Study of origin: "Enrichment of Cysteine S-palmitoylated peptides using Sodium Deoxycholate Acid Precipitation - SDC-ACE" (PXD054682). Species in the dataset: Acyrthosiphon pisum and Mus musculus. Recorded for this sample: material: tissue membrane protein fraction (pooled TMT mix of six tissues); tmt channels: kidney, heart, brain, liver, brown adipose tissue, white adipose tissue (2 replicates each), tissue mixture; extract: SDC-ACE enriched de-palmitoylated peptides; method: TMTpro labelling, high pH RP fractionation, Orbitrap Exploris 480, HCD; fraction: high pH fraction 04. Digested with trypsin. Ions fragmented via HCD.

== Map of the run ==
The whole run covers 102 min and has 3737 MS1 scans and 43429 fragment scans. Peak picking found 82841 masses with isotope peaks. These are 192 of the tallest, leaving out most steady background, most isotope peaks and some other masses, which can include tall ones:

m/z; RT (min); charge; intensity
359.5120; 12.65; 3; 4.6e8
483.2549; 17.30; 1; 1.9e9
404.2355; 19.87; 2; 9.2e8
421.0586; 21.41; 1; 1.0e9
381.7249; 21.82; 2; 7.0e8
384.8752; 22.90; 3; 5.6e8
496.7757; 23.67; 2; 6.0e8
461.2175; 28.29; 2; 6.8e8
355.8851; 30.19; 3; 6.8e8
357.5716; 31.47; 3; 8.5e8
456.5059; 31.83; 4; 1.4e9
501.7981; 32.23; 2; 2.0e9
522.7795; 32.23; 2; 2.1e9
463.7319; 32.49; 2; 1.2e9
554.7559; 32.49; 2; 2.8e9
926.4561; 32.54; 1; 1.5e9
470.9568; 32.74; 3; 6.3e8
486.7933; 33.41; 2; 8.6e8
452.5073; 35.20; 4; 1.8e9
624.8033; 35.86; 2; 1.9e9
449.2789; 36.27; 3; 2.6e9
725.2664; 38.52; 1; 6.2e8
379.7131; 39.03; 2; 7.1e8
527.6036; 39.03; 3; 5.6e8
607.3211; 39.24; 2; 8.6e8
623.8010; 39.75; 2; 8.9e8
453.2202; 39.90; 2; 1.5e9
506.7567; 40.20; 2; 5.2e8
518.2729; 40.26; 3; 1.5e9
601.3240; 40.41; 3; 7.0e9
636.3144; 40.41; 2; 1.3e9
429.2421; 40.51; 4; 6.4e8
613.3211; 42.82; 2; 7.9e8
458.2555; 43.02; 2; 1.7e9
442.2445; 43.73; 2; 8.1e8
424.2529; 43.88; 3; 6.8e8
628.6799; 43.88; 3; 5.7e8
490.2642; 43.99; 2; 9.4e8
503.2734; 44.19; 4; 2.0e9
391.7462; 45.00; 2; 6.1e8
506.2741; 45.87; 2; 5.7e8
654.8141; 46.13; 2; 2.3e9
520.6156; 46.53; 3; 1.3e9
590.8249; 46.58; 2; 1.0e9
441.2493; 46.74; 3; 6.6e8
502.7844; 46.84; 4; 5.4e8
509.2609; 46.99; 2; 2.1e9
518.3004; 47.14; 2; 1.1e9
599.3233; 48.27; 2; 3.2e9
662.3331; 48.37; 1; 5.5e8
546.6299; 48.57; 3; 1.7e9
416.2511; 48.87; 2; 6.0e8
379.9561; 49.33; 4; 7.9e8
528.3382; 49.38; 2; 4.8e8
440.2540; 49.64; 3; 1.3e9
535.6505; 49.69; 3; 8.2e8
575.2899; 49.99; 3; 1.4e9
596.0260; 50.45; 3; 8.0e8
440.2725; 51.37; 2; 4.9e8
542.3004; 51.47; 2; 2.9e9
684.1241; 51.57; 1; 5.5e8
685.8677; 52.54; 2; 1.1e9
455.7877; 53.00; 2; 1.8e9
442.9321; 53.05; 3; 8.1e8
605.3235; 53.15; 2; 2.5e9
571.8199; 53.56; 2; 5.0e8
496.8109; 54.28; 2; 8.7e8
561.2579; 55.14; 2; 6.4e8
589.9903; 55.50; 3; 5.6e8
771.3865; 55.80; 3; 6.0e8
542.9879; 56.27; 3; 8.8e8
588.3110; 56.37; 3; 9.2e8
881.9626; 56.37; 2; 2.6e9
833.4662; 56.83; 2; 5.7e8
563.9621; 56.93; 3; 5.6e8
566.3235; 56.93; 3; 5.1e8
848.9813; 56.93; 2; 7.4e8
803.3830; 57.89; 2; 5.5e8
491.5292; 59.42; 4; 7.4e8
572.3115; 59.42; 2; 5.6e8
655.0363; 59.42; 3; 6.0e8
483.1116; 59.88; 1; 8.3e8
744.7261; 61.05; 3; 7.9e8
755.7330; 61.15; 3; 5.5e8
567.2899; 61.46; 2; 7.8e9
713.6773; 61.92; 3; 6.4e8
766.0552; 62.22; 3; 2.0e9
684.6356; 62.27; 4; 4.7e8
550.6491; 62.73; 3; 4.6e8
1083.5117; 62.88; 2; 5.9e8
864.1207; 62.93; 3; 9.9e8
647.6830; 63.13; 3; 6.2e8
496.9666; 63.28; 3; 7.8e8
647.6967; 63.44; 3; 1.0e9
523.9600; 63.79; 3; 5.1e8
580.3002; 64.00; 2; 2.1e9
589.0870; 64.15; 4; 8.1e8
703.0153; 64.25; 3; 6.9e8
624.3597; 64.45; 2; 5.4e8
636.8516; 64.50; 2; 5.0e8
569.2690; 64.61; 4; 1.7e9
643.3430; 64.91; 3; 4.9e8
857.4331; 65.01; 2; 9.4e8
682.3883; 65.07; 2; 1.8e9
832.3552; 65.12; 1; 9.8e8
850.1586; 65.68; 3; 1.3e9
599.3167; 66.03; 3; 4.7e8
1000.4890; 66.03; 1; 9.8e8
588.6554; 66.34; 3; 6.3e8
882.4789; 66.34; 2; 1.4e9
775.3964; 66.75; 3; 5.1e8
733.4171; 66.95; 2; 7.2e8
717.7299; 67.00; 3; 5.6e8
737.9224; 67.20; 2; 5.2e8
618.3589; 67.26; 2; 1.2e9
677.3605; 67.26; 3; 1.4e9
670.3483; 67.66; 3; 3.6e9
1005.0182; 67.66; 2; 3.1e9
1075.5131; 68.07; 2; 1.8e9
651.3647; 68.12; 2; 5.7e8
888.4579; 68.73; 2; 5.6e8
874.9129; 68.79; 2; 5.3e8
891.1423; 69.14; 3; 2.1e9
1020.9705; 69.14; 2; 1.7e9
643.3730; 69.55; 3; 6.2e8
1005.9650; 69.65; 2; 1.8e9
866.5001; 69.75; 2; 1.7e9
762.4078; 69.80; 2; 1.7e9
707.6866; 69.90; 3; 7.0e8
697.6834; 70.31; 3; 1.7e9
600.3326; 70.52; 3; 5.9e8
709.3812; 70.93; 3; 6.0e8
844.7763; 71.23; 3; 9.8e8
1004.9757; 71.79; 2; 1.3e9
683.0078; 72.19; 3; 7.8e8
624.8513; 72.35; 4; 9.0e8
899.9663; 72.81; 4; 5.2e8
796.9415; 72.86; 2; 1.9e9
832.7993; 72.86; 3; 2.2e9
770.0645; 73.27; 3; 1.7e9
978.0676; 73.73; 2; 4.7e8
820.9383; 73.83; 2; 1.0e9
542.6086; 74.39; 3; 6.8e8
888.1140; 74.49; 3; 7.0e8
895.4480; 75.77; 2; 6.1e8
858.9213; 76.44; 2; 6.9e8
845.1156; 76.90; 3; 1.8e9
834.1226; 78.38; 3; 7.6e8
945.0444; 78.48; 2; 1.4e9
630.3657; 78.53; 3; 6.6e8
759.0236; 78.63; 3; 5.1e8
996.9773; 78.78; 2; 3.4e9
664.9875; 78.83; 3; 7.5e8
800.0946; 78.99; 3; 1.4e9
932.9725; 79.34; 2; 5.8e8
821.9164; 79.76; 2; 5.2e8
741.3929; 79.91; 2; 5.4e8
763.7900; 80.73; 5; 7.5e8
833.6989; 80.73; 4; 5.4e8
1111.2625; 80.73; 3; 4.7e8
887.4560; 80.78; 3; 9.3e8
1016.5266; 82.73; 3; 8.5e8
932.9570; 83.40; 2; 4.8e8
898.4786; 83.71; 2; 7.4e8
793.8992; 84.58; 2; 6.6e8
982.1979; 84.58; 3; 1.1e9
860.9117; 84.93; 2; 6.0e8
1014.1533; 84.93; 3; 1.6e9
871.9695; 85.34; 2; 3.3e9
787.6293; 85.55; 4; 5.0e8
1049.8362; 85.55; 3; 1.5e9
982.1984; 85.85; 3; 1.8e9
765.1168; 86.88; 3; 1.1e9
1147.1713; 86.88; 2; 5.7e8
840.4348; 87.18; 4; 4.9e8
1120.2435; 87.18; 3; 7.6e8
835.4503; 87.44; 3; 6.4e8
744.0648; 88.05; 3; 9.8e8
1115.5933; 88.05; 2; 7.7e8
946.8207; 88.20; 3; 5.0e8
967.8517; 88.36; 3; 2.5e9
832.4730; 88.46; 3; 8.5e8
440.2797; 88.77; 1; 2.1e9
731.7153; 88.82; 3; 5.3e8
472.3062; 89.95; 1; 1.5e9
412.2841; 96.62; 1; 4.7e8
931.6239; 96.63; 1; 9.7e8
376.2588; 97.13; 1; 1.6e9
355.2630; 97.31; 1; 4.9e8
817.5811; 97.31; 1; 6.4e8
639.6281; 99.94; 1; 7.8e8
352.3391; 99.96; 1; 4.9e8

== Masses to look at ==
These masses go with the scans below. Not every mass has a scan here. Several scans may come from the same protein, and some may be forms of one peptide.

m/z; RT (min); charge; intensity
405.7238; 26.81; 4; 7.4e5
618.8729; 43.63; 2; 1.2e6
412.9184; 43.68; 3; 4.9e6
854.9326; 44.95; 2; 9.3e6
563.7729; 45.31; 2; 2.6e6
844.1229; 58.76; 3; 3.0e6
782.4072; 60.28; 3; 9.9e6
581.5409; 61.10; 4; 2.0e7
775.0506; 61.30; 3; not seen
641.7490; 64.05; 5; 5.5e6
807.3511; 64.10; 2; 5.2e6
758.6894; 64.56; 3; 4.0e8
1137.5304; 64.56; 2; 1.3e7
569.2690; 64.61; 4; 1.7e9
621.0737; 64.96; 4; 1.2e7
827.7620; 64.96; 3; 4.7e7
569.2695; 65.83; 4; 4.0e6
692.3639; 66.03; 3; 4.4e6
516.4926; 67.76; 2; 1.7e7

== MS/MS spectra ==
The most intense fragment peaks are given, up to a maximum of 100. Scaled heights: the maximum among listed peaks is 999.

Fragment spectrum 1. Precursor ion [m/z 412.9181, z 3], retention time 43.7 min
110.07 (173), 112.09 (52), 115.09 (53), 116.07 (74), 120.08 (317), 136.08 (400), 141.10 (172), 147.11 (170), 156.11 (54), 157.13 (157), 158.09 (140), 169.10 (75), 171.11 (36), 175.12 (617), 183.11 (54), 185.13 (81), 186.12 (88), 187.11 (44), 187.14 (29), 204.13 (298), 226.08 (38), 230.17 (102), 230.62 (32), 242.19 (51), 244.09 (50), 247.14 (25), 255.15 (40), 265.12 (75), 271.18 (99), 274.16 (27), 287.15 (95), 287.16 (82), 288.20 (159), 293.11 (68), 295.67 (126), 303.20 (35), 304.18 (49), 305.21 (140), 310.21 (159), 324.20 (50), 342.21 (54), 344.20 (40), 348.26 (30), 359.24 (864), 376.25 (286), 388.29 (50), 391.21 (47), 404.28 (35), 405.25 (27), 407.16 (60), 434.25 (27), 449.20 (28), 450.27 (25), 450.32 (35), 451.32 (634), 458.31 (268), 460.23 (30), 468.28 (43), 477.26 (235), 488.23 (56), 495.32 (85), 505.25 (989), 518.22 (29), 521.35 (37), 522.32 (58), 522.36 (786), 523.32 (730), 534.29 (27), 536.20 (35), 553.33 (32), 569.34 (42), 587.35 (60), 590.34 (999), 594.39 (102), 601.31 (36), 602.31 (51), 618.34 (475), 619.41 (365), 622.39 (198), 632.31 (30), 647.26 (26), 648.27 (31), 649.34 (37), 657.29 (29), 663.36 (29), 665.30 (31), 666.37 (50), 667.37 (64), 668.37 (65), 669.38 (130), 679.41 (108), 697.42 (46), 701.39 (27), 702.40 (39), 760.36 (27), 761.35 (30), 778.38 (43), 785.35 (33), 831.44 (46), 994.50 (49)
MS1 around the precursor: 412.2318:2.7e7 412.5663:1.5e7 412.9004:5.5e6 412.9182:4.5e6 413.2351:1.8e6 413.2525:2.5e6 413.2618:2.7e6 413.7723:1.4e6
Candidate: FRSNLPAK[TMTpro] (99%)
Source protein: Large ribosomal subunit protein eL33 (Rpl35a, O55142)
Fragment ions: imm R-NH3 = 112.09, imm F = 120.08, b2-NH3+ = 287.15, b2+ = 304.18, tag ion = 305.21, y3++ = 310.21, b3+ = 391.21, y1+ = 451.32, a4+ = 477.26, b4-NH3+ = 488.23, b4+ = 505.25, y2+ = 522.36, a5+ = 590.34, b5-NH3+ = 601.31, b5+ = 618.34, y3+ = 619.41

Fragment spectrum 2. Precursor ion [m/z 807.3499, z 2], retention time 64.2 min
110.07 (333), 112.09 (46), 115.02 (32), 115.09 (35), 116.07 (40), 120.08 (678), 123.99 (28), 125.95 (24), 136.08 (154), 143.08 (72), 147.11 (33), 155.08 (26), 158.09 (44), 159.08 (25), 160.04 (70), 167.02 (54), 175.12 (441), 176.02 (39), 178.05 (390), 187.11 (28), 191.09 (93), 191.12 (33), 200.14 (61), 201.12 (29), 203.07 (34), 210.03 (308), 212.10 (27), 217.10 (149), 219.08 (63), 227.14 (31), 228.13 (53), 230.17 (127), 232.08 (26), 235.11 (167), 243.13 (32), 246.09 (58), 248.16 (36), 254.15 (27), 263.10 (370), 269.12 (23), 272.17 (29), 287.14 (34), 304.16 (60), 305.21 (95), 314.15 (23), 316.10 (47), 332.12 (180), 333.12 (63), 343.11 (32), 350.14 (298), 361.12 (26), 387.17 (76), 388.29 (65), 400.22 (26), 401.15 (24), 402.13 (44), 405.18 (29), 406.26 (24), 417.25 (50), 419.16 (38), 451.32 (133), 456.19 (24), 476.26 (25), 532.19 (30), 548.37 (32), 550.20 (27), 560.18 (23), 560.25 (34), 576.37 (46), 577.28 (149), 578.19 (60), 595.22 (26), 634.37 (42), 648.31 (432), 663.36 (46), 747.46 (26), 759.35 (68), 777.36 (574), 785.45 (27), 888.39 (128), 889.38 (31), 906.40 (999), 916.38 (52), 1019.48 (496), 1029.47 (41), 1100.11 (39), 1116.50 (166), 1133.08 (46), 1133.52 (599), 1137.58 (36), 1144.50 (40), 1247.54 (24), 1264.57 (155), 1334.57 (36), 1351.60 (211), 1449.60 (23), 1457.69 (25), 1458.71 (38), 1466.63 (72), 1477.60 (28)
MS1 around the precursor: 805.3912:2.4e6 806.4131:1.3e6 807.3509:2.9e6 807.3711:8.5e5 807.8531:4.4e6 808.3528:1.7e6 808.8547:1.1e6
Candidate: FDSMNLEEAC[Carbamidomethyl]LER (99%)
Source protein: Adenylate cyclase type 9 (Adcy9, P51830)
Fragment ions: imm R-NH3 = 112.09, imm F = 120.08, y1-NH3+ = 158.09, y1+ = 175.12, internal-SM-CO = 191.09, internal-NL-CO = 200.14, internal-DS = 203.07, internal-SM = 219.08, internal-NL = 228.13, internal-AC[Carbamidomethyl] = 232.08, a2+ = 235.11, internal-LE = 243.13, internal-MN = 246.09, b2+ = 263.10, y2-NH3+ = 287.14, y2+ = 304.16, b3-H2O+ = 332.12, internal-SMN = 333.12, internal-EAC[Carbamidomethyl]-H2O = 343.11, b3+ = 350.14, internal-EAC[Carbamidomethyl] = 361.12, y3-NH3+ = 400.22, y3+ = 417.25, y4-NH3+ = 560.25, y4+ = 577.28, b5-NH3+ = 578.19, b5+ = 595.22, y5+ = 648.31, y6-H2O+ = 759.35, y6+ = 777.36, y7-H2O+ = 888.39, y7-NH3+ = 889.38, y7+ = 906.40, y8+ = 1019.48, y9-NH3+ = 1116.50, y9+ = 1133.52, y10-NH3+ = 1247.54, y10+ = 1264.57, y11-NH3+ = 1334.57, y11+ = 1351.60, y12-NH3+ = 1449.60, y12+ = 1466.63

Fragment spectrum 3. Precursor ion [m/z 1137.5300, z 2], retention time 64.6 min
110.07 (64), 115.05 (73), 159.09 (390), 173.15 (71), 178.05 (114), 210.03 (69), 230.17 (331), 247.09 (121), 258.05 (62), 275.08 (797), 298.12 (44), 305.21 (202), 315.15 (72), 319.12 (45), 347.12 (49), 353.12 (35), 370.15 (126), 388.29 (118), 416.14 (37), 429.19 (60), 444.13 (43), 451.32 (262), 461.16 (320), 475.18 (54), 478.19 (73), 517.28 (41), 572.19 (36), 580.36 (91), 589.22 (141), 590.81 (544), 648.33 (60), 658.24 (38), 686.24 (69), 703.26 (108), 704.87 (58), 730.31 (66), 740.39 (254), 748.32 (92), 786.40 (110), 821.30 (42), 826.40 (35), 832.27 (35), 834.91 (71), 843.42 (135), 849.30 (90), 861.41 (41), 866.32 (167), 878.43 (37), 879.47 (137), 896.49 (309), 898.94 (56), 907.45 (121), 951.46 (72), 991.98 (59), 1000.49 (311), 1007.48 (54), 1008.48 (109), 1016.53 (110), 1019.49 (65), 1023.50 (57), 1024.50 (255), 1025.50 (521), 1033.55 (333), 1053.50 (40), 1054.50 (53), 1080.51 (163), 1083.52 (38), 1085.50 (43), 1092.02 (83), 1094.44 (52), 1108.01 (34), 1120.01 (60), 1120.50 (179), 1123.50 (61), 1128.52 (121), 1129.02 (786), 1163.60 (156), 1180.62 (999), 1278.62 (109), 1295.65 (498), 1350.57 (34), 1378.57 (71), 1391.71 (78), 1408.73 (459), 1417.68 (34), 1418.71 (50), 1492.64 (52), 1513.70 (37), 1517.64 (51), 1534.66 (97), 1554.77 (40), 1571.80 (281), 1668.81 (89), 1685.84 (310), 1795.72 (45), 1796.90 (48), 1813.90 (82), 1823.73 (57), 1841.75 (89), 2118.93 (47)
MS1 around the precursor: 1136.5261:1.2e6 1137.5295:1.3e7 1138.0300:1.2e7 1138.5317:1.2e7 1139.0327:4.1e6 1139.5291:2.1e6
Candidate: NC[Carbamidomethyl]WQNYLDFHRC[Carbamidomethyl]EK[TMTpro] (99%)
Source protein: Cytochrome c oxidase subunit 6B1 (Cox6b1, P56391)
Fragment ions: imm H = 110.07, imm W = 159.09, a2+ = 247.09, b2-NH3+ = 258.05, b2+ = 275.08, tag ion = 305.21, internal-WQ = 315.15, internal-C[Carbamidomethyl]W-CO = 319.12, internal-C[Carbamidomethyl]W = 347.12, internal-WQN = 429.19, b3-NH3+ = 444.13, y1+ = 451.32, b3+ = 461.16, internal-C[Carbamidomethyl]WQ = 475.18, b4-NH3+ = 572.19, y2+ = 580.36, b4+ = 589.22, y7++ = 648.33, b5-NH3+ = 686.24, b5+ = 703.26, y8++ = 704.87, y3+ = 740.39, y9++ = 786.40, y10-NH3++ = 834.91, y10++ = 843.42, b6-NH3+ = 849.30, b6+ = 866.32, y4-NH3+ = 879.47, y4+ = 896.49, y11-NH3++ = 898.94, y11++ = 907.45, y12-NH3++ = 991.98, y12++ = 1000.49, y5-NH3+ = 1016.53, y5+ = 1033.55, y13++ = 1080.51, b8+ = 1094.44, parent-H2O++ = 1128.52, parent-NH3++ = 1129.02, y6-NH3+ = 1163.60, y6+ = 1180.62, y7-NH3+ = 1278.62, y7+ = 1295.65, a10+ = 1350.57, b10+ = 1378.57, y8-NH3+ = 1391.71, y8+ = 1408.73, b11-NH3+ = 1517.64, b11+ = 1534.66, y9-NH3+ = 1554.77, y9+ = 1571.80, y10-NH3+ = 1668.81, y10+ = 1685.84, y11+ = 1813.90, b13+ = 1823.73

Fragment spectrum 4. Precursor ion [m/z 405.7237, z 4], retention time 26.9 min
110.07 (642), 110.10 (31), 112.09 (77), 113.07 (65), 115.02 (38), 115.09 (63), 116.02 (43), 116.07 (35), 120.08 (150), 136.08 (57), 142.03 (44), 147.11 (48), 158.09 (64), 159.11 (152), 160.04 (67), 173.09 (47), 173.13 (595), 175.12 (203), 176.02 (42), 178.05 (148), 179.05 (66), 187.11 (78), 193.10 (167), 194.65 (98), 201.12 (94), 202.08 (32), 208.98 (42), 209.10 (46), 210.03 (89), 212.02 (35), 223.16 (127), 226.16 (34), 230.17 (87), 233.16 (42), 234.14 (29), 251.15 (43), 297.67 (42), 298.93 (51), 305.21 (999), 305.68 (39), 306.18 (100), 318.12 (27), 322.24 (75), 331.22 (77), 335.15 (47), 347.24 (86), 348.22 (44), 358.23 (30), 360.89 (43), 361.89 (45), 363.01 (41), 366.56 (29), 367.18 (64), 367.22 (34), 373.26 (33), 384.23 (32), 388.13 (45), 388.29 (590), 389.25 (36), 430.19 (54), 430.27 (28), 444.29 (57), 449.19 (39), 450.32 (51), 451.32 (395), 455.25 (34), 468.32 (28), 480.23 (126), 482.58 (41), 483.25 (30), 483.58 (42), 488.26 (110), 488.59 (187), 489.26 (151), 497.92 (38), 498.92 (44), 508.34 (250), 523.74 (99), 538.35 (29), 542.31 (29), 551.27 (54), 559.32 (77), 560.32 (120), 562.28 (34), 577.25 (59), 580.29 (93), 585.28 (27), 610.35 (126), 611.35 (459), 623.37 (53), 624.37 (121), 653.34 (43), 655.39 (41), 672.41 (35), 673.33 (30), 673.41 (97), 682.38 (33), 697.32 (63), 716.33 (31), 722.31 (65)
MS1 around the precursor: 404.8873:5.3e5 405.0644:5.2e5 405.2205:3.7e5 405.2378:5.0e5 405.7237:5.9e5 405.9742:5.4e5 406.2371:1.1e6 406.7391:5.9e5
Candidate: [TMTpro]-RLSPERQNC[Carbamidomethyl]R (90%)
Source protein: Kinesin family member 13B (Kif13b, A0A286YCV9)
Fragment ions: imm R-NH3 = 112.09, y1-NH3+ = 158.09, y1+ = 175.12, tag ion = 305.21, y2-NH3+ = 318.12, b3++ = 331.22, y2+ = 335.15, y5++ = 367.18, y3+ = 449.19, y7++ = 480.23, y8++ = 523.74, y4+ = 577.25, y9++ = 580.29, y5-NH3+ = 716.33

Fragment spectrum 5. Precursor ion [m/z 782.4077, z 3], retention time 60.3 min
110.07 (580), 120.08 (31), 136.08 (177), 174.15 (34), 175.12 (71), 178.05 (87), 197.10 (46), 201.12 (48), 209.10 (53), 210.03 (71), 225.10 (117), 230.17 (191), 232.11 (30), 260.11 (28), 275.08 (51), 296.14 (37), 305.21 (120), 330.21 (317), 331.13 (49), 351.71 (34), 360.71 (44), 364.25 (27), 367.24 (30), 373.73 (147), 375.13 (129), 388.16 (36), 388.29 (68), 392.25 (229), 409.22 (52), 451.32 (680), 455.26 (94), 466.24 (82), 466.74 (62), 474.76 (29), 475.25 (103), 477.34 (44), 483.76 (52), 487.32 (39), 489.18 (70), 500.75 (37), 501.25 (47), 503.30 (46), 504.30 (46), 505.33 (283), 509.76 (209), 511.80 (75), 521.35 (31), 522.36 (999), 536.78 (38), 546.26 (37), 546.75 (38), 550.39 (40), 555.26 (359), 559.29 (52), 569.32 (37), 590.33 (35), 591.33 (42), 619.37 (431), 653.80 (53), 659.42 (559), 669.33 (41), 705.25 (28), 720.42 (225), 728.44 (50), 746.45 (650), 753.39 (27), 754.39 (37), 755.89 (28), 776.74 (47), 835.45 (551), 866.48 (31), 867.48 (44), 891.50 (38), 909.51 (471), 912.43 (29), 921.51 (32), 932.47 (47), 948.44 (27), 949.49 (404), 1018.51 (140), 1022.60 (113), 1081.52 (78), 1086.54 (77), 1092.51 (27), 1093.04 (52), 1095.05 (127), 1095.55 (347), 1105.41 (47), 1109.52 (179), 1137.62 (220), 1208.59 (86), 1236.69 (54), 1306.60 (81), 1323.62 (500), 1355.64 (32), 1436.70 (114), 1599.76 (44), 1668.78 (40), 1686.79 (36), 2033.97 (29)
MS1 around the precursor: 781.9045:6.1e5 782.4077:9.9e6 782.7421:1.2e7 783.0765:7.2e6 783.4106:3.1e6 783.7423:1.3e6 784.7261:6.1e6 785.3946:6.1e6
Candidate: [TMTpro]-SINTDNC[Carbamidomethyl]VDIYSHAK[TMTpro] (99%)
Source protein: Ankyrin repeat- and BTB/POZ domain-containing protein 3 (Abtb3, Q6GQW0)
Fragment ions: imm H = 110.07, imm Y = 136.08, internal-SH-CO = 197.10, internal-HA = 209.10, internal-SH = 225.10, internal-C[Carbamidomethyl]V-CO = 232.11, internal-C[Carbamidomethyl]V = 260.11, internal-NC[Carbamidomethyl] = 275.08, internal-SHA = 296.14, tag ion = 305.21, y3++ = 330.21, internal-NTD = 331.13, a1+ = 364.25, y4++ = 373.73, internal-C[Carbamidomethyl]VD = 375.13, internal-YSH = 388.16, b1+ = 392.25, y1+ = 451.32, y5++ = 455.26, a2+ = 477.34, b2-H2O+ = 487.32, internal-DNC[Carbamidomethyl]V = 489.18, internal-IYSH = 501.25, b2+ = 505.33, y6++ = 511.80, y2+ = 522.36, y7++ = 569.32, b3+ = 619.37, y3+ = 659.42, b4+ = 720.42, y4-H2O+ = 728.44, y4+ = 746.45, y10++ = 755.89, parent-NH3+++ = 776.74, b5+ = 835.45, y5-H2O+ = 891.50, y5+ = 909.51, b13++ = 912.43, b6-NH3+ = 932.47, b6+ = 949.49, y6+ = 1022.60, a7+ = 1081.52, b7+ = 1109.52, y7+ = 1137.62, b8+ = 1208.59, y8+ = 1236.69, b9-NH3+ = 1306.60, b9+ = 1323.62, b10+ = 1436.70, b11+ = 1599.76, b12-H2O+ = 1668.78, b12+ = 1686.79

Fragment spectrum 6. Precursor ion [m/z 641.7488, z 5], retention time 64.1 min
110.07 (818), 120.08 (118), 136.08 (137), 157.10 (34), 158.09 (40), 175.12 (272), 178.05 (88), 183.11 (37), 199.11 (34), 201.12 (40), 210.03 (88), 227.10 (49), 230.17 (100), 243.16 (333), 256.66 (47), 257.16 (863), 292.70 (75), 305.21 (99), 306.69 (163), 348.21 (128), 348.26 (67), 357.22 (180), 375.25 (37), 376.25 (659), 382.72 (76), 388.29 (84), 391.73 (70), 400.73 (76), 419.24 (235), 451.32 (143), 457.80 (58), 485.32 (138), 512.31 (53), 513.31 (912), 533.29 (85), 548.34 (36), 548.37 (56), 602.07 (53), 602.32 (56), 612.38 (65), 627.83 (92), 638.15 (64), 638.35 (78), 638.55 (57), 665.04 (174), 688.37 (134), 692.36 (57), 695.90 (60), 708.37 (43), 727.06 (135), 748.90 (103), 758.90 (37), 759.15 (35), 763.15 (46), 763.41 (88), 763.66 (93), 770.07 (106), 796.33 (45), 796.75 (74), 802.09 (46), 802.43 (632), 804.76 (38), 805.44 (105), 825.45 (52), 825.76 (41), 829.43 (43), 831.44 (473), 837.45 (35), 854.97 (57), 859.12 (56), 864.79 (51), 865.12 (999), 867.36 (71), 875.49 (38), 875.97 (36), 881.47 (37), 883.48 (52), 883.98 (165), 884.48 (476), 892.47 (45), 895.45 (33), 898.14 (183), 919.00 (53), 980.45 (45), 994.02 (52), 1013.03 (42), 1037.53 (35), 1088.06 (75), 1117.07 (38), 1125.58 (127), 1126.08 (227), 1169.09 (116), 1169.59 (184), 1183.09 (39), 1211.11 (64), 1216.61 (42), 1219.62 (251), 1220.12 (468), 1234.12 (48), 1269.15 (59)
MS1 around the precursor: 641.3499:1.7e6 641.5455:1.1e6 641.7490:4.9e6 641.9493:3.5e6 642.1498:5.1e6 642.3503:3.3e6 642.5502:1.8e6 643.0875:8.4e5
Candidate: [TMTpro]-AHVTSPEADRQVLLEC[Carbamidomethyl]QK[TMTpro]DLMR (99%)
Source protein: Nesprin-2 (Syne2, Q6ZWQ0)
Fragment ions: imm H = 110.07, y1-NH3+ = 158.09, y1+ = 175.12, internal-VT-H2O = 183.11, internal-PE-CO = 199.11, internal-VT = 201.12, internal-PE = 227.10, b2++ = 257.16, tag ion = 305.21, b3++ = 306.69, b4-H2O++ = 348.21, a1+ = 348.26, b4++ = 357.22, b1+ = 376.25, b5-H2O++ = 391.73, b5++ = 400.73, y3+ = 419.24, a2+ = 485.32, b2+ = 513.31, internal-K[TMTpro]D = 548.34, b3+ = 612.38, y7++ = 627.83, parent-H2O^5 = 638.15, parent-NH3^5 = 638.35, parent-NH3^5 M+1 = 638.55, y13+++ = 665.04, y8++ = 692.36, y15+++ = 727.06, b11++ = 748.90, y16+++ = 770.07, y17+++ = 802.43, y10++ = 805.44, y18+++ = 831.44, b13++ = 854.97, y19+++ = 865.12, y20+++ = 898.14, y12++ = 919.00

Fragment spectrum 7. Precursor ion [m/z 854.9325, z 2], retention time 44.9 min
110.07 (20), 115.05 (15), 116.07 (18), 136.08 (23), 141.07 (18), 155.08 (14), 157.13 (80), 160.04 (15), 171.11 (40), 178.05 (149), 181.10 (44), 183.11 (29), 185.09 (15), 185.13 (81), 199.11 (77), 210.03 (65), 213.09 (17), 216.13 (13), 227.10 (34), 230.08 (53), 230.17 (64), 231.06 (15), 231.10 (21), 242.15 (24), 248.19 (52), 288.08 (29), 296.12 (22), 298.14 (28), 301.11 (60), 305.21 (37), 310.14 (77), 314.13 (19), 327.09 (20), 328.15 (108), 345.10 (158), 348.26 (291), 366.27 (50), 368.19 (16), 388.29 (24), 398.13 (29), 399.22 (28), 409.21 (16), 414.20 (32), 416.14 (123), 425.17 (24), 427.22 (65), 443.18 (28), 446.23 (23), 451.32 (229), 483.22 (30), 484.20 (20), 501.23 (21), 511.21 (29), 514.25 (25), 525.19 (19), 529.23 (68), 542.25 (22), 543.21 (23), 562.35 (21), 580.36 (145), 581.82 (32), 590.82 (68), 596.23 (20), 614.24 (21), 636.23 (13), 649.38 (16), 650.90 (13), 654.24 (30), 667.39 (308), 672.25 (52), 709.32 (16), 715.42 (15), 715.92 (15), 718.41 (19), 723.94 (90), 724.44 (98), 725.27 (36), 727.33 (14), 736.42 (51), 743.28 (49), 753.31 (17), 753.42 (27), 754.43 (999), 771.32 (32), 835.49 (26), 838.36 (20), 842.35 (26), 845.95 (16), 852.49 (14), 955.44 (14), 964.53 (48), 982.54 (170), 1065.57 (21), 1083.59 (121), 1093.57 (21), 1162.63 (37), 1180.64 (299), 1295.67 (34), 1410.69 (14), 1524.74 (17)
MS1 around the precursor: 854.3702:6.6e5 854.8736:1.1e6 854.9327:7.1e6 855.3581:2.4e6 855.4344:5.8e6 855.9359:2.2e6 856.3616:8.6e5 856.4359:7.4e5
Candidate: IAGGDDPTEVSSEK[TMTpro] (99%)
Source protein: Kinesin family member 13B (Kif13b, A0A286YCV9)
Fragment ions: internal-GG = 115.05, a2+ = 157.13, internal-PT-CO = 171.11, internal-PT-H2O = 181.10, internal-DP-CO = 185.09, b2+ = 185.13, internal-PT = 199.11, internal-DP = 213.09, internal-GGD = 230.08, internal-DD = 231.06, internal-TE = 231.10, b3+ = 242.15, internal-GDD = 288.08, internal-DPT-H2O = 296.12, internal-AGGD = 301.11, tag ion = 305.21, internal-PTE-H2O = 310.14, internal-DPT = 314.13, internal-PTE = 328.15, internal-GGDD = 345.10, b5+ = 414.20, internal-PTEV = 427.22, internal-DPTE = 443.18, y1+ = 451.32, a6+ = 501.23, b6-H2O+ = 511.21, internal-PTEVS = 514.25, b6+ = 529.23, y2-H2O+ = 562.35, y2+ = 580.36, y8-H2O++ = 581.82, y8++ = 590.82, y3-H2O+ = 649.38, y3+ = 667.39, b8-H2O+ = 709.32, b8+ = 727.33, y4-H2O+ = 736.42, y4+ = 754.43, y5-H2O+ = 835.49, b9-H2O+ = 838.36, b10+ = 955.44, y6-H2O+ = 964.53, y6+ = 982.54, y7-H2O+ = 1065.57, y7+ = 1083.59, y8-H2O+ = 1162.63, y8+ = 1180.64, y9+ = 1295.67, y10+ = 1410.69, y12+ = 1524.74

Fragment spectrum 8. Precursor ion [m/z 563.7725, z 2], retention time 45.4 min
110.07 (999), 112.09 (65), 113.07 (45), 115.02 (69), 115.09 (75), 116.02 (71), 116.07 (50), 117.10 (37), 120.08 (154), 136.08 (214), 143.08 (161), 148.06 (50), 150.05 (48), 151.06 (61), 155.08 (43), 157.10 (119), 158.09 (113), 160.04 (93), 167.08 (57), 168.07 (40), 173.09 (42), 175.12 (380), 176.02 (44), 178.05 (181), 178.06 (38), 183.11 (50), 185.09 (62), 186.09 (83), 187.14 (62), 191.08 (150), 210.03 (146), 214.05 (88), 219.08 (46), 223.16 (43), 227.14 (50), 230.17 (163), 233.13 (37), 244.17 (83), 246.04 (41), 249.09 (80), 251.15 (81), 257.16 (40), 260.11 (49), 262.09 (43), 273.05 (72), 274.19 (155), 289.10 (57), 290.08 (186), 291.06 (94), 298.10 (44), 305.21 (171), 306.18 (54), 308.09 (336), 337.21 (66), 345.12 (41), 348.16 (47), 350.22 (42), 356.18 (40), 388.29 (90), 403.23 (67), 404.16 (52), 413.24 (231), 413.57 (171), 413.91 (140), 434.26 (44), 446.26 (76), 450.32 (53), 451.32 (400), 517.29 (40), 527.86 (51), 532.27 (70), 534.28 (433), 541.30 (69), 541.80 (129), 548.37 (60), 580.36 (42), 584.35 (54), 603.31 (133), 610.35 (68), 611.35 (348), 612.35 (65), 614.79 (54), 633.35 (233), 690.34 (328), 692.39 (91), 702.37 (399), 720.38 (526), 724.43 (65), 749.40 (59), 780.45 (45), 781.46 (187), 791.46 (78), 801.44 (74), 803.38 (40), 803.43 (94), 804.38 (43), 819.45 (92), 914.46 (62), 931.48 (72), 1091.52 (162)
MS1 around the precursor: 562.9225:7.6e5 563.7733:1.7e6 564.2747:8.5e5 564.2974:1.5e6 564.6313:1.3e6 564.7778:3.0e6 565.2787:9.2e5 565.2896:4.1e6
Candidate: [TMTpro]-GGDVSVC[Carbamidomethyl]E (98%)
Source protein: Cytochrome c oxidase subunit 6B1 (Cox6b1, P56391)
Fragment ions: y1+ = 148.06, y2-H2O+ = 290.08, tag ion = 305.21, y2+ = 308.09, b3+ = 534.28, b4+ = 633.35, a5+ = 692.39, b5-H2O+ = 702.37, b5+ = 720.38, a6+ = 791.46, b6-H2O+ = 801.44, b6+ = 819.45

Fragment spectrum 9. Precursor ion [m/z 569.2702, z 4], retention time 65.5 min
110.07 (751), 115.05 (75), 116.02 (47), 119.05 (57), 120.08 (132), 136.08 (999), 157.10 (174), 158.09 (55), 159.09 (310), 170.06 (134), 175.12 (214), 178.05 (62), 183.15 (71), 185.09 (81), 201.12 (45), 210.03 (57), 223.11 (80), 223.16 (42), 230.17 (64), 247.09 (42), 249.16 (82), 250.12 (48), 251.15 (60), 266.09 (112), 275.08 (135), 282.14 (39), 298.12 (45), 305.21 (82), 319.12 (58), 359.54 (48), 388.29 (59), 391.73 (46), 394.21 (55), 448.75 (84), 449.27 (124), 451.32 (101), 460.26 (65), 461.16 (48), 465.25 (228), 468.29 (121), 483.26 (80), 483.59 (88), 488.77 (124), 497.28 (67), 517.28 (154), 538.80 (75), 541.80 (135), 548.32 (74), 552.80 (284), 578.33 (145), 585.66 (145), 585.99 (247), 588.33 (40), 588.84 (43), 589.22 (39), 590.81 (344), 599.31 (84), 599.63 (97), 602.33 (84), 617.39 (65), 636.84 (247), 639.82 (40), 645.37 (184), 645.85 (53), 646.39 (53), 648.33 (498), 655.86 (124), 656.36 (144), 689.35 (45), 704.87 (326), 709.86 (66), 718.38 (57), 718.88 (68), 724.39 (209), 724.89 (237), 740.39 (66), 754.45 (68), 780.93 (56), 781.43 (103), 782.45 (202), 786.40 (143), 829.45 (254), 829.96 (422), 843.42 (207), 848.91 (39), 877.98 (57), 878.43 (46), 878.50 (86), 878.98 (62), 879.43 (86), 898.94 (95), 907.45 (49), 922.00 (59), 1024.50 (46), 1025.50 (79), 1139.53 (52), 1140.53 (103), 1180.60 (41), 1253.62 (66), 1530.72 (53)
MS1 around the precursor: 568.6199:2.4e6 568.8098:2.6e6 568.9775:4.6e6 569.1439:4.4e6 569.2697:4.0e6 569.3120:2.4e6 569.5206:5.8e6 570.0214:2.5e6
Same neutral mass as scan 3, in a different charge state. Recurring here: that scan's b4+, y1+, y3+, y7++, y8++, y9++, y10++ and y11++.
Candidate: NC[Carbamidomethyl]WQNYLDFHRC[Carbamidomethyl]EK[TMTpro] (99%)
Source protein: Cytochrome c oxidase subunit 6B1 (Cox6b1, P56391)
Fragment ions: imm H = 110.07, imm F = 120.08, imm Y = 136.08, imm W = 159.09, a2+ = 247.09, b2+ = 275.08, tag ion = 305.21, y6+++ = 394.21, y4++ = 448.75, y1+ = 451.32, b3+ = 461.16, y5++ = 517.28, b4+ = 589.22, y6++ = 590.81, y7-NH3++ = 639.82, y7++ = 648.33, y8++ = 704.87, y3+ = 740.39, y9++ = 786.40, y10++ = 843.42, y11-NH3++ = 898.94, y11++ = 907.45

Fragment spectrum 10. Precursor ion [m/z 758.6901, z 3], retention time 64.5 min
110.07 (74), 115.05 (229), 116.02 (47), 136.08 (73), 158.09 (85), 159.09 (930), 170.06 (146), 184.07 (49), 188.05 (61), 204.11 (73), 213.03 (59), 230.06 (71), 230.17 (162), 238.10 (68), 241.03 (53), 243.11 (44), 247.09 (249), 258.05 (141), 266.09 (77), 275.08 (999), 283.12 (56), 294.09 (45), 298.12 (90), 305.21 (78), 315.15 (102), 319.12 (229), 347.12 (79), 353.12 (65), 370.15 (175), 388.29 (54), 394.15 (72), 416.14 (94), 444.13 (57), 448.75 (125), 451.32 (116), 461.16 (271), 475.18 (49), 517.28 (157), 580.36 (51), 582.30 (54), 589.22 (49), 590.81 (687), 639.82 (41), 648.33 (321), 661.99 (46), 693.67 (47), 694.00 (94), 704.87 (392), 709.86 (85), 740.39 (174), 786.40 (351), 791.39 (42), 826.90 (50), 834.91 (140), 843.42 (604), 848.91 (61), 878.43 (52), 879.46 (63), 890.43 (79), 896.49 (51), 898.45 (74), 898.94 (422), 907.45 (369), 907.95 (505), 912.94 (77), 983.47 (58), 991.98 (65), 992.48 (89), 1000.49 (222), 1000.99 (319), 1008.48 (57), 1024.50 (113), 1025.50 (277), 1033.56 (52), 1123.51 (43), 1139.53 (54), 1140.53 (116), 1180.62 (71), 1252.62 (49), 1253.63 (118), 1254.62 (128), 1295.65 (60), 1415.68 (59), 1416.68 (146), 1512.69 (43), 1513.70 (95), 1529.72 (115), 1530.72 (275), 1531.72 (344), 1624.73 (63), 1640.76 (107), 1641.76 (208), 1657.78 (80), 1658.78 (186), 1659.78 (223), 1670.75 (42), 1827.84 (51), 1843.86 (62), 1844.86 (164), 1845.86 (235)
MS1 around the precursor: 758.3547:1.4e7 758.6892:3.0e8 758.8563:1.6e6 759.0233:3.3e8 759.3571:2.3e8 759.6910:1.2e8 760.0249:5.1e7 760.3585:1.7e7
Same neutral mass as scan 3, at another charge and at about the same time. Shared peaks include scan 3's y6+, y7+, y7++, y8++, y9++, y10++, y11++ and y12++.
Candidate: NC[Carbamidomethyl]WQNYLDFHRC[Carbamidomethyl]EK[TMTpro] (99%)
Source protein: Cytochrome c oxidase subunit 6B1 (Cox6b1, P56391)
Fragment ions: imm H = 110.07, imm Y = 136.08, imm W = 159.09, internal-QN = 243.11, a2+ = 247.09, b2-NH3+ = 258.05, b2+ = 275.08, tag ion = 305.21, internal-WQ = 315.15, internal-C[Carbamidomethyl]W-CO = 319.12, internal-C[Carbamidomethyl]W = 347.12, b3-NH3+ = 444.13, y4++ = 448.75, y1+ = 451.32, b3+ = 461.16, internal-C[Carbamidomethyl]WQ = 475.18, y5++ = 517.28, y2+ = 580.36, y6-NH3++ = 582.30, b4+ = 589.22, y6++ = 590.81, y7-NH3++ = 639.82, y7++ = 648.33, y8++ = 704.87, y3+ = 740.39, y9++ = 786.40, y10-NH3++ = 834.91, y10++ = 843.42, y4-NH3+ = 879.46, y4+ = 896.49, y11-H2O++ = 898.45, y11-NH3++ = 898.94, y11++ = 907.45, y11++ M+1 = 907.95, y12-NH3++ = 991.98, y12-NH3++ M+1 = 992.48, y12++ = 1000.49, y12++ M+1 = 1000.99, y5+ = 1033.56, y6+ = 1180.62, y7+ = 1295.65

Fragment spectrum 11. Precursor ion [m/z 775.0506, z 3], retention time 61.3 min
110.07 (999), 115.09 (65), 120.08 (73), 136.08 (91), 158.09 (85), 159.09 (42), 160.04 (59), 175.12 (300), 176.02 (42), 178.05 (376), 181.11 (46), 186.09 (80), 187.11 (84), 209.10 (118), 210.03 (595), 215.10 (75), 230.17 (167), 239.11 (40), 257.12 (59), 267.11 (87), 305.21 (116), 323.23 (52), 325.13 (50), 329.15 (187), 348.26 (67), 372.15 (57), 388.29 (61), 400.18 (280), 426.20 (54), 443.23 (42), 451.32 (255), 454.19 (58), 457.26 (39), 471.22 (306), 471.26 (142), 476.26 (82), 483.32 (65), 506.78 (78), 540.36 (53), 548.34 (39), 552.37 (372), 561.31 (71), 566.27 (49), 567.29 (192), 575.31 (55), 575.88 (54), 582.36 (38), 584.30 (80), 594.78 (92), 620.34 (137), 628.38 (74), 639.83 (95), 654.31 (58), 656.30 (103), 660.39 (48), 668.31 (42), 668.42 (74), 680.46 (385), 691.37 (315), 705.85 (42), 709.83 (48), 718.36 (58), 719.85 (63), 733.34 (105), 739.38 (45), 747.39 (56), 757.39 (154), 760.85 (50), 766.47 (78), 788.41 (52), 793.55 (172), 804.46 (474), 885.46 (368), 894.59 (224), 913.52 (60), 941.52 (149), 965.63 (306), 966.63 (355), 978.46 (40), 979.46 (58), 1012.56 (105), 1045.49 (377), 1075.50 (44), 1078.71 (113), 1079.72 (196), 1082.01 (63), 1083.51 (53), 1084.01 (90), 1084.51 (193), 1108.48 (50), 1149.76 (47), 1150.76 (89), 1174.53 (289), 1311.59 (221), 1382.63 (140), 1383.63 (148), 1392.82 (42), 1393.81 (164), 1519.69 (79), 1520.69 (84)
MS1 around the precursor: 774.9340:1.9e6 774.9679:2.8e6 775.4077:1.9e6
Candidate: [TMTpro]-WEALHAHEC[Carbamidomethyl]PC[Carbamidomethyl]GPSLVR (99%)
Source protein: Holocytochrome c-type synthase (Hccs, P53702)
Fragment ions: imm H = 110.07, y1-NH3+ = 158.09, imm W = 159.09, y1+ = 175.12, tag ion = 305.21, b5++ = 471.26, b6++ = 506.78, b7++ = 575.31, b2+ = 620.34, y6+ = 628.38, b8++ = 639.83, y11++ = 656.30, b3+ = 691.37, b9++ = 719.85, y7+ = 788.41, b4+ = 804.46, y8+ = 885.46, a5+ = 913.52, b5+ = 941.52, b6+ = 1012.56, y9+ = 1045.49, y10+ = 1174.53, y11+ = 1311.59, y12+ = 1382.63, y12+ M+1 = 1383.63, y13+ = 1519.69, y13+ M+1 = 1520.69

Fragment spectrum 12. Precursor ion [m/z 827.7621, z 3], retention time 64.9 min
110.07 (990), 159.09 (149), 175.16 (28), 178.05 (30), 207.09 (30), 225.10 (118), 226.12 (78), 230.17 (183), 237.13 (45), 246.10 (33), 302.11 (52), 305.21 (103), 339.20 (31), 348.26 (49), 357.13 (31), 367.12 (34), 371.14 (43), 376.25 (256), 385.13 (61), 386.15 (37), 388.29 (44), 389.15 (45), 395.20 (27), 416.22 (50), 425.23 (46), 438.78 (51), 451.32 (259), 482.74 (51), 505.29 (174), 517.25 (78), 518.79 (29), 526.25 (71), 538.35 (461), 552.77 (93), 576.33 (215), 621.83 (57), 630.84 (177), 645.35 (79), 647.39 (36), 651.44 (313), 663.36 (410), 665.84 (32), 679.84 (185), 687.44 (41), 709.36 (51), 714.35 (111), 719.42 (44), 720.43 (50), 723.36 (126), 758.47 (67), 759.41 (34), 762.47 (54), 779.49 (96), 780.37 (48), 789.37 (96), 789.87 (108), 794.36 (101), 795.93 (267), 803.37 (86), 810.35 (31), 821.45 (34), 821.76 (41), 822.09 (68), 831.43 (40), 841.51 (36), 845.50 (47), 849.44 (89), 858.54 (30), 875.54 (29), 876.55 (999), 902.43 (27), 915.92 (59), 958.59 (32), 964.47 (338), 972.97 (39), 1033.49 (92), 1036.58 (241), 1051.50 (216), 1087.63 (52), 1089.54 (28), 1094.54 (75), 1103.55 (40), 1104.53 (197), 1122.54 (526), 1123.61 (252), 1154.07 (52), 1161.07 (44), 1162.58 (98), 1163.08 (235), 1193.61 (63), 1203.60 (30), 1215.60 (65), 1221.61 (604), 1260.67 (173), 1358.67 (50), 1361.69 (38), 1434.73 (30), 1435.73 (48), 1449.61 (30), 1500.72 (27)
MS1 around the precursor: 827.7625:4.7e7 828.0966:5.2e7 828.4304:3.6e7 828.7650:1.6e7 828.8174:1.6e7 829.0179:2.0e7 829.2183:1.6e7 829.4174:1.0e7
Candidate: [TMTpro]-AEASWDSAVHSC[Carbamidomethyl]PQLSK[TMTpro] (99%)
Source protein: Kinesin family member 13B (Kif13b, A0A286YCV9)
Fragment ions: imm H = 110.07, imm W = 159.09, internal-HS-H2O = 207.09, internal-HS = 225.10, internal-PQ = 226.12, internal-VH = 237.13, internal-WD = 302.11, tag ion = 305.21, internal-PQL = 339.20, a1+ = 348.26, internal-HSC[Carbamidomethyl]-H2O = 367.12, internal-SWD-H2O = 371.14, b1+ = 376.25, internal-HSC[Carbamidomethyl] = 385.13, internal-C[Carbamidomethyl]PQ = 386.15, internal-SWD = 389.15, internal-SAVH = 395.20, y5++ = 438.78, y1+ = 451.32, b2+ = 505.29, y6++ = 518.79, y2+ = 538.35, b3+ = 576.33, y8-H2O++ = 621.83, y8++ = 630.84, b4-H2O+ = 645.35, y3+ = 651.44, b4+ = 663.36, b10++ = 679.84, b11-H2O++ = 714.35, b11++ = 723.36, y11++ = 759.41, y4-NH3+ = 762.47, y4+ = 779.49, b12-H2O++ = 794.36, b12++ = 803.37, a5+ = 821.45, parent-H2O+++ = 821.76, parent-NH3+++ = 822.09, b5-H2O+ = 831.43, b5+ = 849.44, y5-H2O+ = 858.54, y5+ = 876.55, b14++ = 915.92, b6+ = 964.47, b7-H2O+ = 1033.49, y6+ = 1036.58, b7+ = 1051.50, a8+ = 1094.54, b8-H2O+ = 1104.53, b8+ = 1122.54, y7+ = 1123.61, a9+ = 1193.61, b9-H2O+ = 1203.60, b9+ = 1221.61, y8+ = 1260.67, b10+ = 1358.67

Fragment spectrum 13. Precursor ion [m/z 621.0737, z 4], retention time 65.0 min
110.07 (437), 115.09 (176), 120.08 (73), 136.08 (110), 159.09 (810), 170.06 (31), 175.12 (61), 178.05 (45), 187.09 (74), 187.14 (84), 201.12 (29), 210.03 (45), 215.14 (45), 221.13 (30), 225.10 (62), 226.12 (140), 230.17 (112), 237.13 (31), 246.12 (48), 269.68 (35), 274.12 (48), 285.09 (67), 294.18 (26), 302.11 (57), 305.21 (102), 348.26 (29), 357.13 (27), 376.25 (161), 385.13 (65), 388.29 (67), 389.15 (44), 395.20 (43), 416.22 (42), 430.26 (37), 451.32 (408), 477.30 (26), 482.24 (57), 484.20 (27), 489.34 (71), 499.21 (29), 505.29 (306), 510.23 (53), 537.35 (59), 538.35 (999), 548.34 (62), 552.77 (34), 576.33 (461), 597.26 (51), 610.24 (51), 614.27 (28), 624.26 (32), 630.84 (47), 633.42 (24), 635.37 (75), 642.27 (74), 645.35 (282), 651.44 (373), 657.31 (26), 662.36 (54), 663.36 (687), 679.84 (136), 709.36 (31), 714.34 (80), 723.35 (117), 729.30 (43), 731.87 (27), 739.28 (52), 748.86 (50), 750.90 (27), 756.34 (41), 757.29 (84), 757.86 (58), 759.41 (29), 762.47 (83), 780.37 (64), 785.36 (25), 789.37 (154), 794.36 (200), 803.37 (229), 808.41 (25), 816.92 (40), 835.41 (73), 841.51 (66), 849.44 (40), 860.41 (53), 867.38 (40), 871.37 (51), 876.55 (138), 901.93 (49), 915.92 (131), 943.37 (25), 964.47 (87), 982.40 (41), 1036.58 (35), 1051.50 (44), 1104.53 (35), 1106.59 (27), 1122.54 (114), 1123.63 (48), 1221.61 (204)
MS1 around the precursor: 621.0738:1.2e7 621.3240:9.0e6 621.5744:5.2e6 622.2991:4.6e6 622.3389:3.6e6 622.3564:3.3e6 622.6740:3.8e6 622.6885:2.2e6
The same neutral mass as scan 12, at another charge and at about the same time. Recurring here: that scan's b14++, y1+, y2+, y3+, y5+, y6+, y8++ and y11++.
Candidate: [TMTpro]-AEASWDSAVHSC[Carbamidomethyl]PQLSK[TMTpro] (99%)
Source protein: Kinesin family member 13B (Kif13b, A0A286YCV9)
Fragment ions: imm H = 110.07, imm W = 159.09, internal-LS = 201.12, internal-HS = 225.10, internal-PQ = 226.12, internal-VH = 237.13, internal-SW-CO = 246.12, y2++ = 269.68, internal-SW = 274.12, internal-WD = 302.11, tag ion = 305.21, a1+ = 348.26, b1+ = 376.25, internal-HSC[Carbamidomethyl] = 385.13, internal-SWD = 389.15, internal-SAVH = 395.20, y5-NH3++ = 430.26, y1+ = 451.32, a2+ = 477.30, internal-VHSC[Carbamidomethyl] = 484.20, b2+ = 505.29, y2+ = 538.35, a3+ = 548.34, b3+ = 576.33, y8++ = 630.84, y3-H2O+ = 633.42, a4+ = 635.37, b4-H2O+ = 645.35, y3+ = 651.44, b4+ = 663.36, b10++ = 679.84, b11-H2O++ = 714.34, b11++ = 723.35, y11-NH3++ = 750.90, y11++ = 759.41, y4-NH3+ = 762.47, b12-H2O++ = 794.36, b12++ = 803.37, y12-NH3++ = 808.41, y12++ = 816.92, b5+ = 849.44, y5+ = 876.55, b14++ = 915.92, b6+ = 964.47, y6+ = 1036.58, b7+ = 1051.50, b8-H2O+ = 1104.53, y7-NH3+ = 1106.59, b8+ = 1122.54, b9+ = 1221.61

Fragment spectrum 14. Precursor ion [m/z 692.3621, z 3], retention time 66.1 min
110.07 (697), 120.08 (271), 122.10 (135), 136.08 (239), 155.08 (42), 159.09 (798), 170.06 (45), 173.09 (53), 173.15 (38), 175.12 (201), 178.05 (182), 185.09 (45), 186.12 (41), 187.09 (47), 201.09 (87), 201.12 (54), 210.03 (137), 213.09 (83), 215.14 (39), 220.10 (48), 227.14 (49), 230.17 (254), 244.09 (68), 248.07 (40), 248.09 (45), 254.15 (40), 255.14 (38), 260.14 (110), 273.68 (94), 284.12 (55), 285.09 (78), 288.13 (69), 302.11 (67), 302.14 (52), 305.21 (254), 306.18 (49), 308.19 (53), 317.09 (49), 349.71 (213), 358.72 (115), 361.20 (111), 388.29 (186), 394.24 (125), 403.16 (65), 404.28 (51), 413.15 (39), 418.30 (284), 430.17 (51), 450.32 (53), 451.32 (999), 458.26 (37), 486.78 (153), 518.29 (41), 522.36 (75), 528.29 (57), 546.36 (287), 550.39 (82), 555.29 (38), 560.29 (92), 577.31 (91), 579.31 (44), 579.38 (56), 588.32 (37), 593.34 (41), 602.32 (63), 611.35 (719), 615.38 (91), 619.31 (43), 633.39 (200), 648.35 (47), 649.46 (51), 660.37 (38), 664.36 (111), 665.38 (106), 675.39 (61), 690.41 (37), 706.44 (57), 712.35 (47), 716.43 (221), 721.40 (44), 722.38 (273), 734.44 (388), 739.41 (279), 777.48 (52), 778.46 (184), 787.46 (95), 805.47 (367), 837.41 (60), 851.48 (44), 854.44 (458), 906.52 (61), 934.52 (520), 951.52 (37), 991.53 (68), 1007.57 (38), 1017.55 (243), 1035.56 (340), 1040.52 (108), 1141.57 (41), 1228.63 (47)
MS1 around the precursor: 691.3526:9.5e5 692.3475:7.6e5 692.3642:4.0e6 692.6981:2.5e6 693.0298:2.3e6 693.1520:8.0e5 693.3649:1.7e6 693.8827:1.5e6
Candidate: [TMTpro]-LQSTAETWDQC[Carbamidomethyl]K[TMTpro] (99%)
Source protein: Nesprin-2 (Syne2, Q6ZWQ0)
Fragment ions: internal-TA-H2O = 155.08, imm W = 159.09, internal-TA = 173.09, internal-AE = 201.09, internal-DQ = 244.09, internal-TW-CO = 260.14, internal-TAE-H2O = 284.12, internal-TW = 288.13, internal-WD = 302.11, internal-TAE = 302.14, tag ion = 305.21, y2++ = 306.18, internal-TWD = 403.16, b1+ = 418.30, internal-WDQ = 430.17, y1+ = 451.32, b2+ = 546.36, y2-H2O+ = 593.34, y2+ = 611.35, b3-H2O+ = 615.38, b3+ = 633.39, a4+ = 706.44, b4-H2O+ = 716.43, y3-H2O+ = 721.40, y3-NH3+ = 722.38, b4+ = 734.44, y3+ = 739.41, a5+ = 777.48, b5-H2O+ = 787.46, b5+ = 805.47, y4-NH3+ = 837.41, y4+ = 854.44, a6+ = 906.52, b6+ = 934.52, a7+ = 1007.57, b7-H2O+ = 1017.55, b7+ = 1035.56, y5+ = 1040.52, y6+ = 1141.57

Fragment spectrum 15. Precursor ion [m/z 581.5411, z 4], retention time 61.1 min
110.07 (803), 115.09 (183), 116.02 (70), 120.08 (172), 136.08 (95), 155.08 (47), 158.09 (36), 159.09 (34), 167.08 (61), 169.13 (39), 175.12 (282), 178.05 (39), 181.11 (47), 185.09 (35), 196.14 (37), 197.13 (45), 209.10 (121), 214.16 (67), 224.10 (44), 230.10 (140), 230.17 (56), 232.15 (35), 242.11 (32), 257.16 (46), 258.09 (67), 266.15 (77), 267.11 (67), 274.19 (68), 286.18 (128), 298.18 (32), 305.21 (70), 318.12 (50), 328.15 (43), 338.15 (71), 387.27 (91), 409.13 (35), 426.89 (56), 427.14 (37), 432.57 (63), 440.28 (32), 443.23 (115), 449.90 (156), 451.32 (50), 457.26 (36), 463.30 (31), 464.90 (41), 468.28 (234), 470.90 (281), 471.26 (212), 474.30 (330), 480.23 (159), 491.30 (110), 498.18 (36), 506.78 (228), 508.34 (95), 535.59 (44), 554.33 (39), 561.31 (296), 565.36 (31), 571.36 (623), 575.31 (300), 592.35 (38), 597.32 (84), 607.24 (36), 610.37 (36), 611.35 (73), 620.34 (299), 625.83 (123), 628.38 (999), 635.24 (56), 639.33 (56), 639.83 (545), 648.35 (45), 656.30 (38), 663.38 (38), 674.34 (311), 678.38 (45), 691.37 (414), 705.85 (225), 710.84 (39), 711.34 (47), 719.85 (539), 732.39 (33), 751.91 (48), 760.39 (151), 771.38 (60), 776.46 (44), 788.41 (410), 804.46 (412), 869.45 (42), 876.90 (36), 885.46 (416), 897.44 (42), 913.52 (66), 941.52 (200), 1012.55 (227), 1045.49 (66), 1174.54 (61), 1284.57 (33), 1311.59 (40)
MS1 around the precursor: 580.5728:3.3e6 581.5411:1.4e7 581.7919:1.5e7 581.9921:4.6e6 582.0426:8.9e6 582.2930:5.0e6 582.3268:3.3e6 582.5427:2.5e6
The same neutral mass as scan 11, in a different charge state and at about the same time. The peaks in common include that scan's y1+, y6+, y7+, y8+, y9+, y10+, y11+ and y11++.
Candidate: [TMTpro]-WEALHAHEC[Carbamidomethyl]PC[Carbamidomethyl]GPSLVR (99%)
Source protein: Holocytochrome c-type synthase (Hccs, P53702)
Fragment ions: imm H = 110.07, internal-GP = 155.08, y1-NH3+ = 158.09, imm W = 159.09, internal-PS-H2O = 167.08, y1+ = 175.12, internal-HA-CO = 181.11, internal-PS = 185.09, internal-HA = 209.10, internal-GPS-H2O = 224.10, internal-C[Carbamidomethyl]P-CO = 230.10, internal-GPS = 242.11, y2-NH3+ = 257.16, internal-C[Carbamidomethyl]P = 258.09, internal-HE = 267.11, y2+ = 274.19, y5++ = 286.18, internal-PSL = 298.18, tag ion = 305.21, internal-AHE = 338.15, y3+ = 387.27, internal-HEC[Carbamidomethyl]-H2O = 409.13, b8+++ = 426.89, internal-HEC[Carbamidomethyl] = 427.14, y8++ = 443.23, a1+ = 463.30, b5++ = 471.26, y4+ = 474.30, b9+++ = 480.23, b1+ = 491.30, internal-AHEC[Carbamidomethyl] = 498.18, b6++ = 506.78, y5-NH3+ = 554.33, y5+ = 571.36, b7++ = 575.31, y6-H2O+ = 610.37, y6-NH3+ = 611.35, b2+ = 620.34, y6+ = 628.38, b8++ = 639.83, y11++ = 656.30, a3+ = 663.38, b3+ = 691.37, b9-H2O++ = 710.84, b9-H2O++ M+1 = 711.34, b9++ = 719.85, y7-NH3+ = 771.38, a4+ = 776.46, y7+ = 788.41, b4+ = 804.46, b12++ = 876.90, y8+ = 885.46, a5+ = 913.52, b5+ = 941.52, b6+ = 1012.55, y9+ = 1045.49, y10+ = 1174.54, y11+ = 1311.59

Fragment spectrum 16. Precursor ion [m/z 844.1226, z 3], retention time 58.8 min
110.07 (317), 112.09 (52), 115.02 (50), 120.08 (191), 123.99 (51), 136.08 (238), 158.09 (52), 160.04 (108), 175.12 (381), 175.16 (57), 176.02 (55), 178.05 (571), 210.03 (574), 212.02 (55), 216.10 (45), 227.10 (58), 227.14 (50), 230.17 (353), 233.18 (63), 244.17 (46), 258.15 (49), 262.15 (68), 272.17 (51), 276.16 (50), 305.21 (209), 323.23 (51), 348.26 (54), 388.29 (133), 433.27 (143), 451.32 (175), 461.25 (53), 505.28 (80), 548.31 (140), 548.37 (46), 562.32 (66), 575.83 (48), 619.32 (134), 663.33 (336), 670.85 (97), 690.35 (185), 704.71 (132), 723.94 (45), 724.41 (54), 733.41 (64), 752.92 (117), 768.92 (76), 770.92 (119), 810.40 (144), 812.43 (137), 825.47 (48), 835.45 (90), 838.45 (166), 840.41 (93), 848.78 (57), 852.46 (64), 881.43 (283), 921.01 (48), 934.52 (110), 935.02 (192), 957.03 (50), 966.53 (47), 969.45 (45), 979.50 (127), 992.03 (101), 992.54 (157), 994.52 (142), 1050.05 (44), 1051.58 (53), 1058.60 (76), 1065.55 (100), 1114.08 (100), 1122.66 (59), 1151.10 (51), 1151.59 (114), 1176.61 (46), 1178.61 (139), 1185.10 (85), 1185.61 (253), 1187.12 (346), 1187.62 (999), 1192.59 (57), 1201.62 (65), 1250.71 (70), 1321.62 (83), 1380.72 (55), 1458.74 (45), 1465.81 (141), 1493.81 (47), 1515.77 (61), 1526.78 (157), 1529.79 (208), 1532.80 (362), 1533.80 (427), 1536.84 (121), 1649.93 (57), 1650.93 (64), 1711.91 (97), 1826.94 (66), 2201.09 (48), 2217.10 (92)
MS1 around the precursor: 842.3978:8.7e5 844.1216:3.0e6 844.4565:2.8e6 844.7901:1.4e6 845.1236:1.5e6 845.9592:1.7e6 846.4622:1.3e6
Candidate: [TMTpro]-QDDFALASQQK[TMTpro]AASAQSR (99%)
Source protein: 3-ketoacyl-CoA thiolase A, peroxisomal (Acaa1a, Q921H8)
Fragment ions: imm R-NH3 = 112.09, imm F = 120.08, y1-NH3+ = 158.09, y1+ = 175.12, y2+ = 262.15, tag ion = 305.21, b1+ = 433.27, y4+ = 461.25, b2+ = 548.31, y6+ = 619.32, b3+ = 663.33, y7+ = 690.35, y11++ = 733.41, y12++ = 768.92, b4+ = 810.40, y13++ = 825.47, parent-NH3+++ = 838.45, b5+ = 881.43, b11++ = 921.01, y15++ = 934.52, y15++ M+1 = 935.02, a6+ = 966.53, b13++ = 992.03, b13++ M+1 = 992.54, b6+ = 994.52, b7+ = 1065.55, y8+ = 1122.66, b17++ = 1178.61, y9+ = 1250.71, y11+ = 1465.81, y12+ = 1536.84, y13+ = 1649.93, y13+ M+1 = 1650.93

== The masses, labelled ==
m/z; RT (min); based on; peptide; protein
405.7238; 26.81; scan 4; [TMTpro]-RLSPERQNC[Carbamidomethyl]R; Kif13b
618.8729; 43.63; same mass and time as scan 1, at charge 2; FRSNLPAK[TMTpro]; Rpl35a
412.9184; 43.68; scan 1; FRSNLPAK[TMTpro]; Rpl35a
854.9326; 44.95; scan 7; IAGGDDPTEVSSEK[TMTpro]; Kif13b
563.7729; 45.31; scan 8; [TMTpro]-GGDVSVC[Carbamidomethyl]E; Cox6b1
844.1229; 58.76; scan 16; [TMTpro]-QDDFALASQQK[TMTpro]AASAQSR; Acaa1a
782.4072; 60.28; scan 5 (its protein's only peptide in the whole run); [TMTpro]-SINTDNC[Carbamidomethyl]VDIYSHAK[TMTpro]; Abtb3 (rests on one peptide)
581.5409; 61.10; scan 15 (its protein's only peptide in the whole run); [TMTpro]-WEALHAHEC[Carbamidomethyl]PC[Carbamidomethyl]GPSLVR; Hccs (rests on one peptide)
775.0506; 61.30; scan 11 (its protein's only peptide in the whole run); [TMTpro]-WEALHAHEC[Carbamidomethyl]PC[Carbamidomethyl]GPSLVR; Hccs (rests on one peptide)
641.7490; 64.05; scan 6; [TMTpro]-AHVTSPEADRQVLLEC[Carbamidomethyl]QK[TMTpro]DLMR; Syne2
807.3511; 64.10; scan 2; FDSMNLEEAC[Carbamidomethyl]LER; Adcy9
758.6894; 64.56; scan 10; NC[Carbamidomethyl]WQNYLDFHRC[Carbamidomethyl]EK[TMTpro]; Cox6b1
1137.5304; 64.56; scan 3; NC[Carbamidomethyl]WQNYLDFHRC[Carbamidomethyl]EK[TMTpro]; Cox6b1
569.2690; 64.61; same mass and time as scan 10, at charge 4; NC[Carbamidomethyl]WQNYLDFHRC[Carbamidomethyl]EK[TMTpro]; Cox6b1
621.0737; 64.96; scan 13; [TMTpro]-AEASWDSAVHSC[Carbamidomethyl]PQLSK[TMTpro]; Kif13b
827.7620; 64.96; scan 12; [TMTpro]-AEASWDSAVHSC[Carbamidomethyl]PQLSK[TMTpro]; Kif13b
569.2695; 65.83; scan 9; NC[Carbamidomethyl]WQNYLDFHRC[Carbamidomethyl]EK[TMTpro]; Cox6b1
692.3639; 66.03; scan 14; [TMTpro]-LQSTAETWDQC[Carbamidomethyl]K[TMTpro]; Syne2
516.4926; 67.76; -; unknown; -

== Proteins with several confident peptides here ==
- Scans 3, 8, 9 and 10: 2 peptides of Cytochrome c oxidase subunit 6B1 (Cox6b1, P56391). These scans cover residues 29-42 and 48-55 of its 86 residues.
- Scans 4, 7, 12 and 13: 3 peptides of Kinesin family member 13B (Kif13b, A0A286YCV9). These scans cover residues 643-652, 848-861 and 1222-1238 of its 1847 residues.
- Scans 6 and 14: 2 peptides of Nesprin-2 (Syne2, Q6ZWQ0). These scans cover residues 5792-5803 and 6672-6693 of its 6874 residues.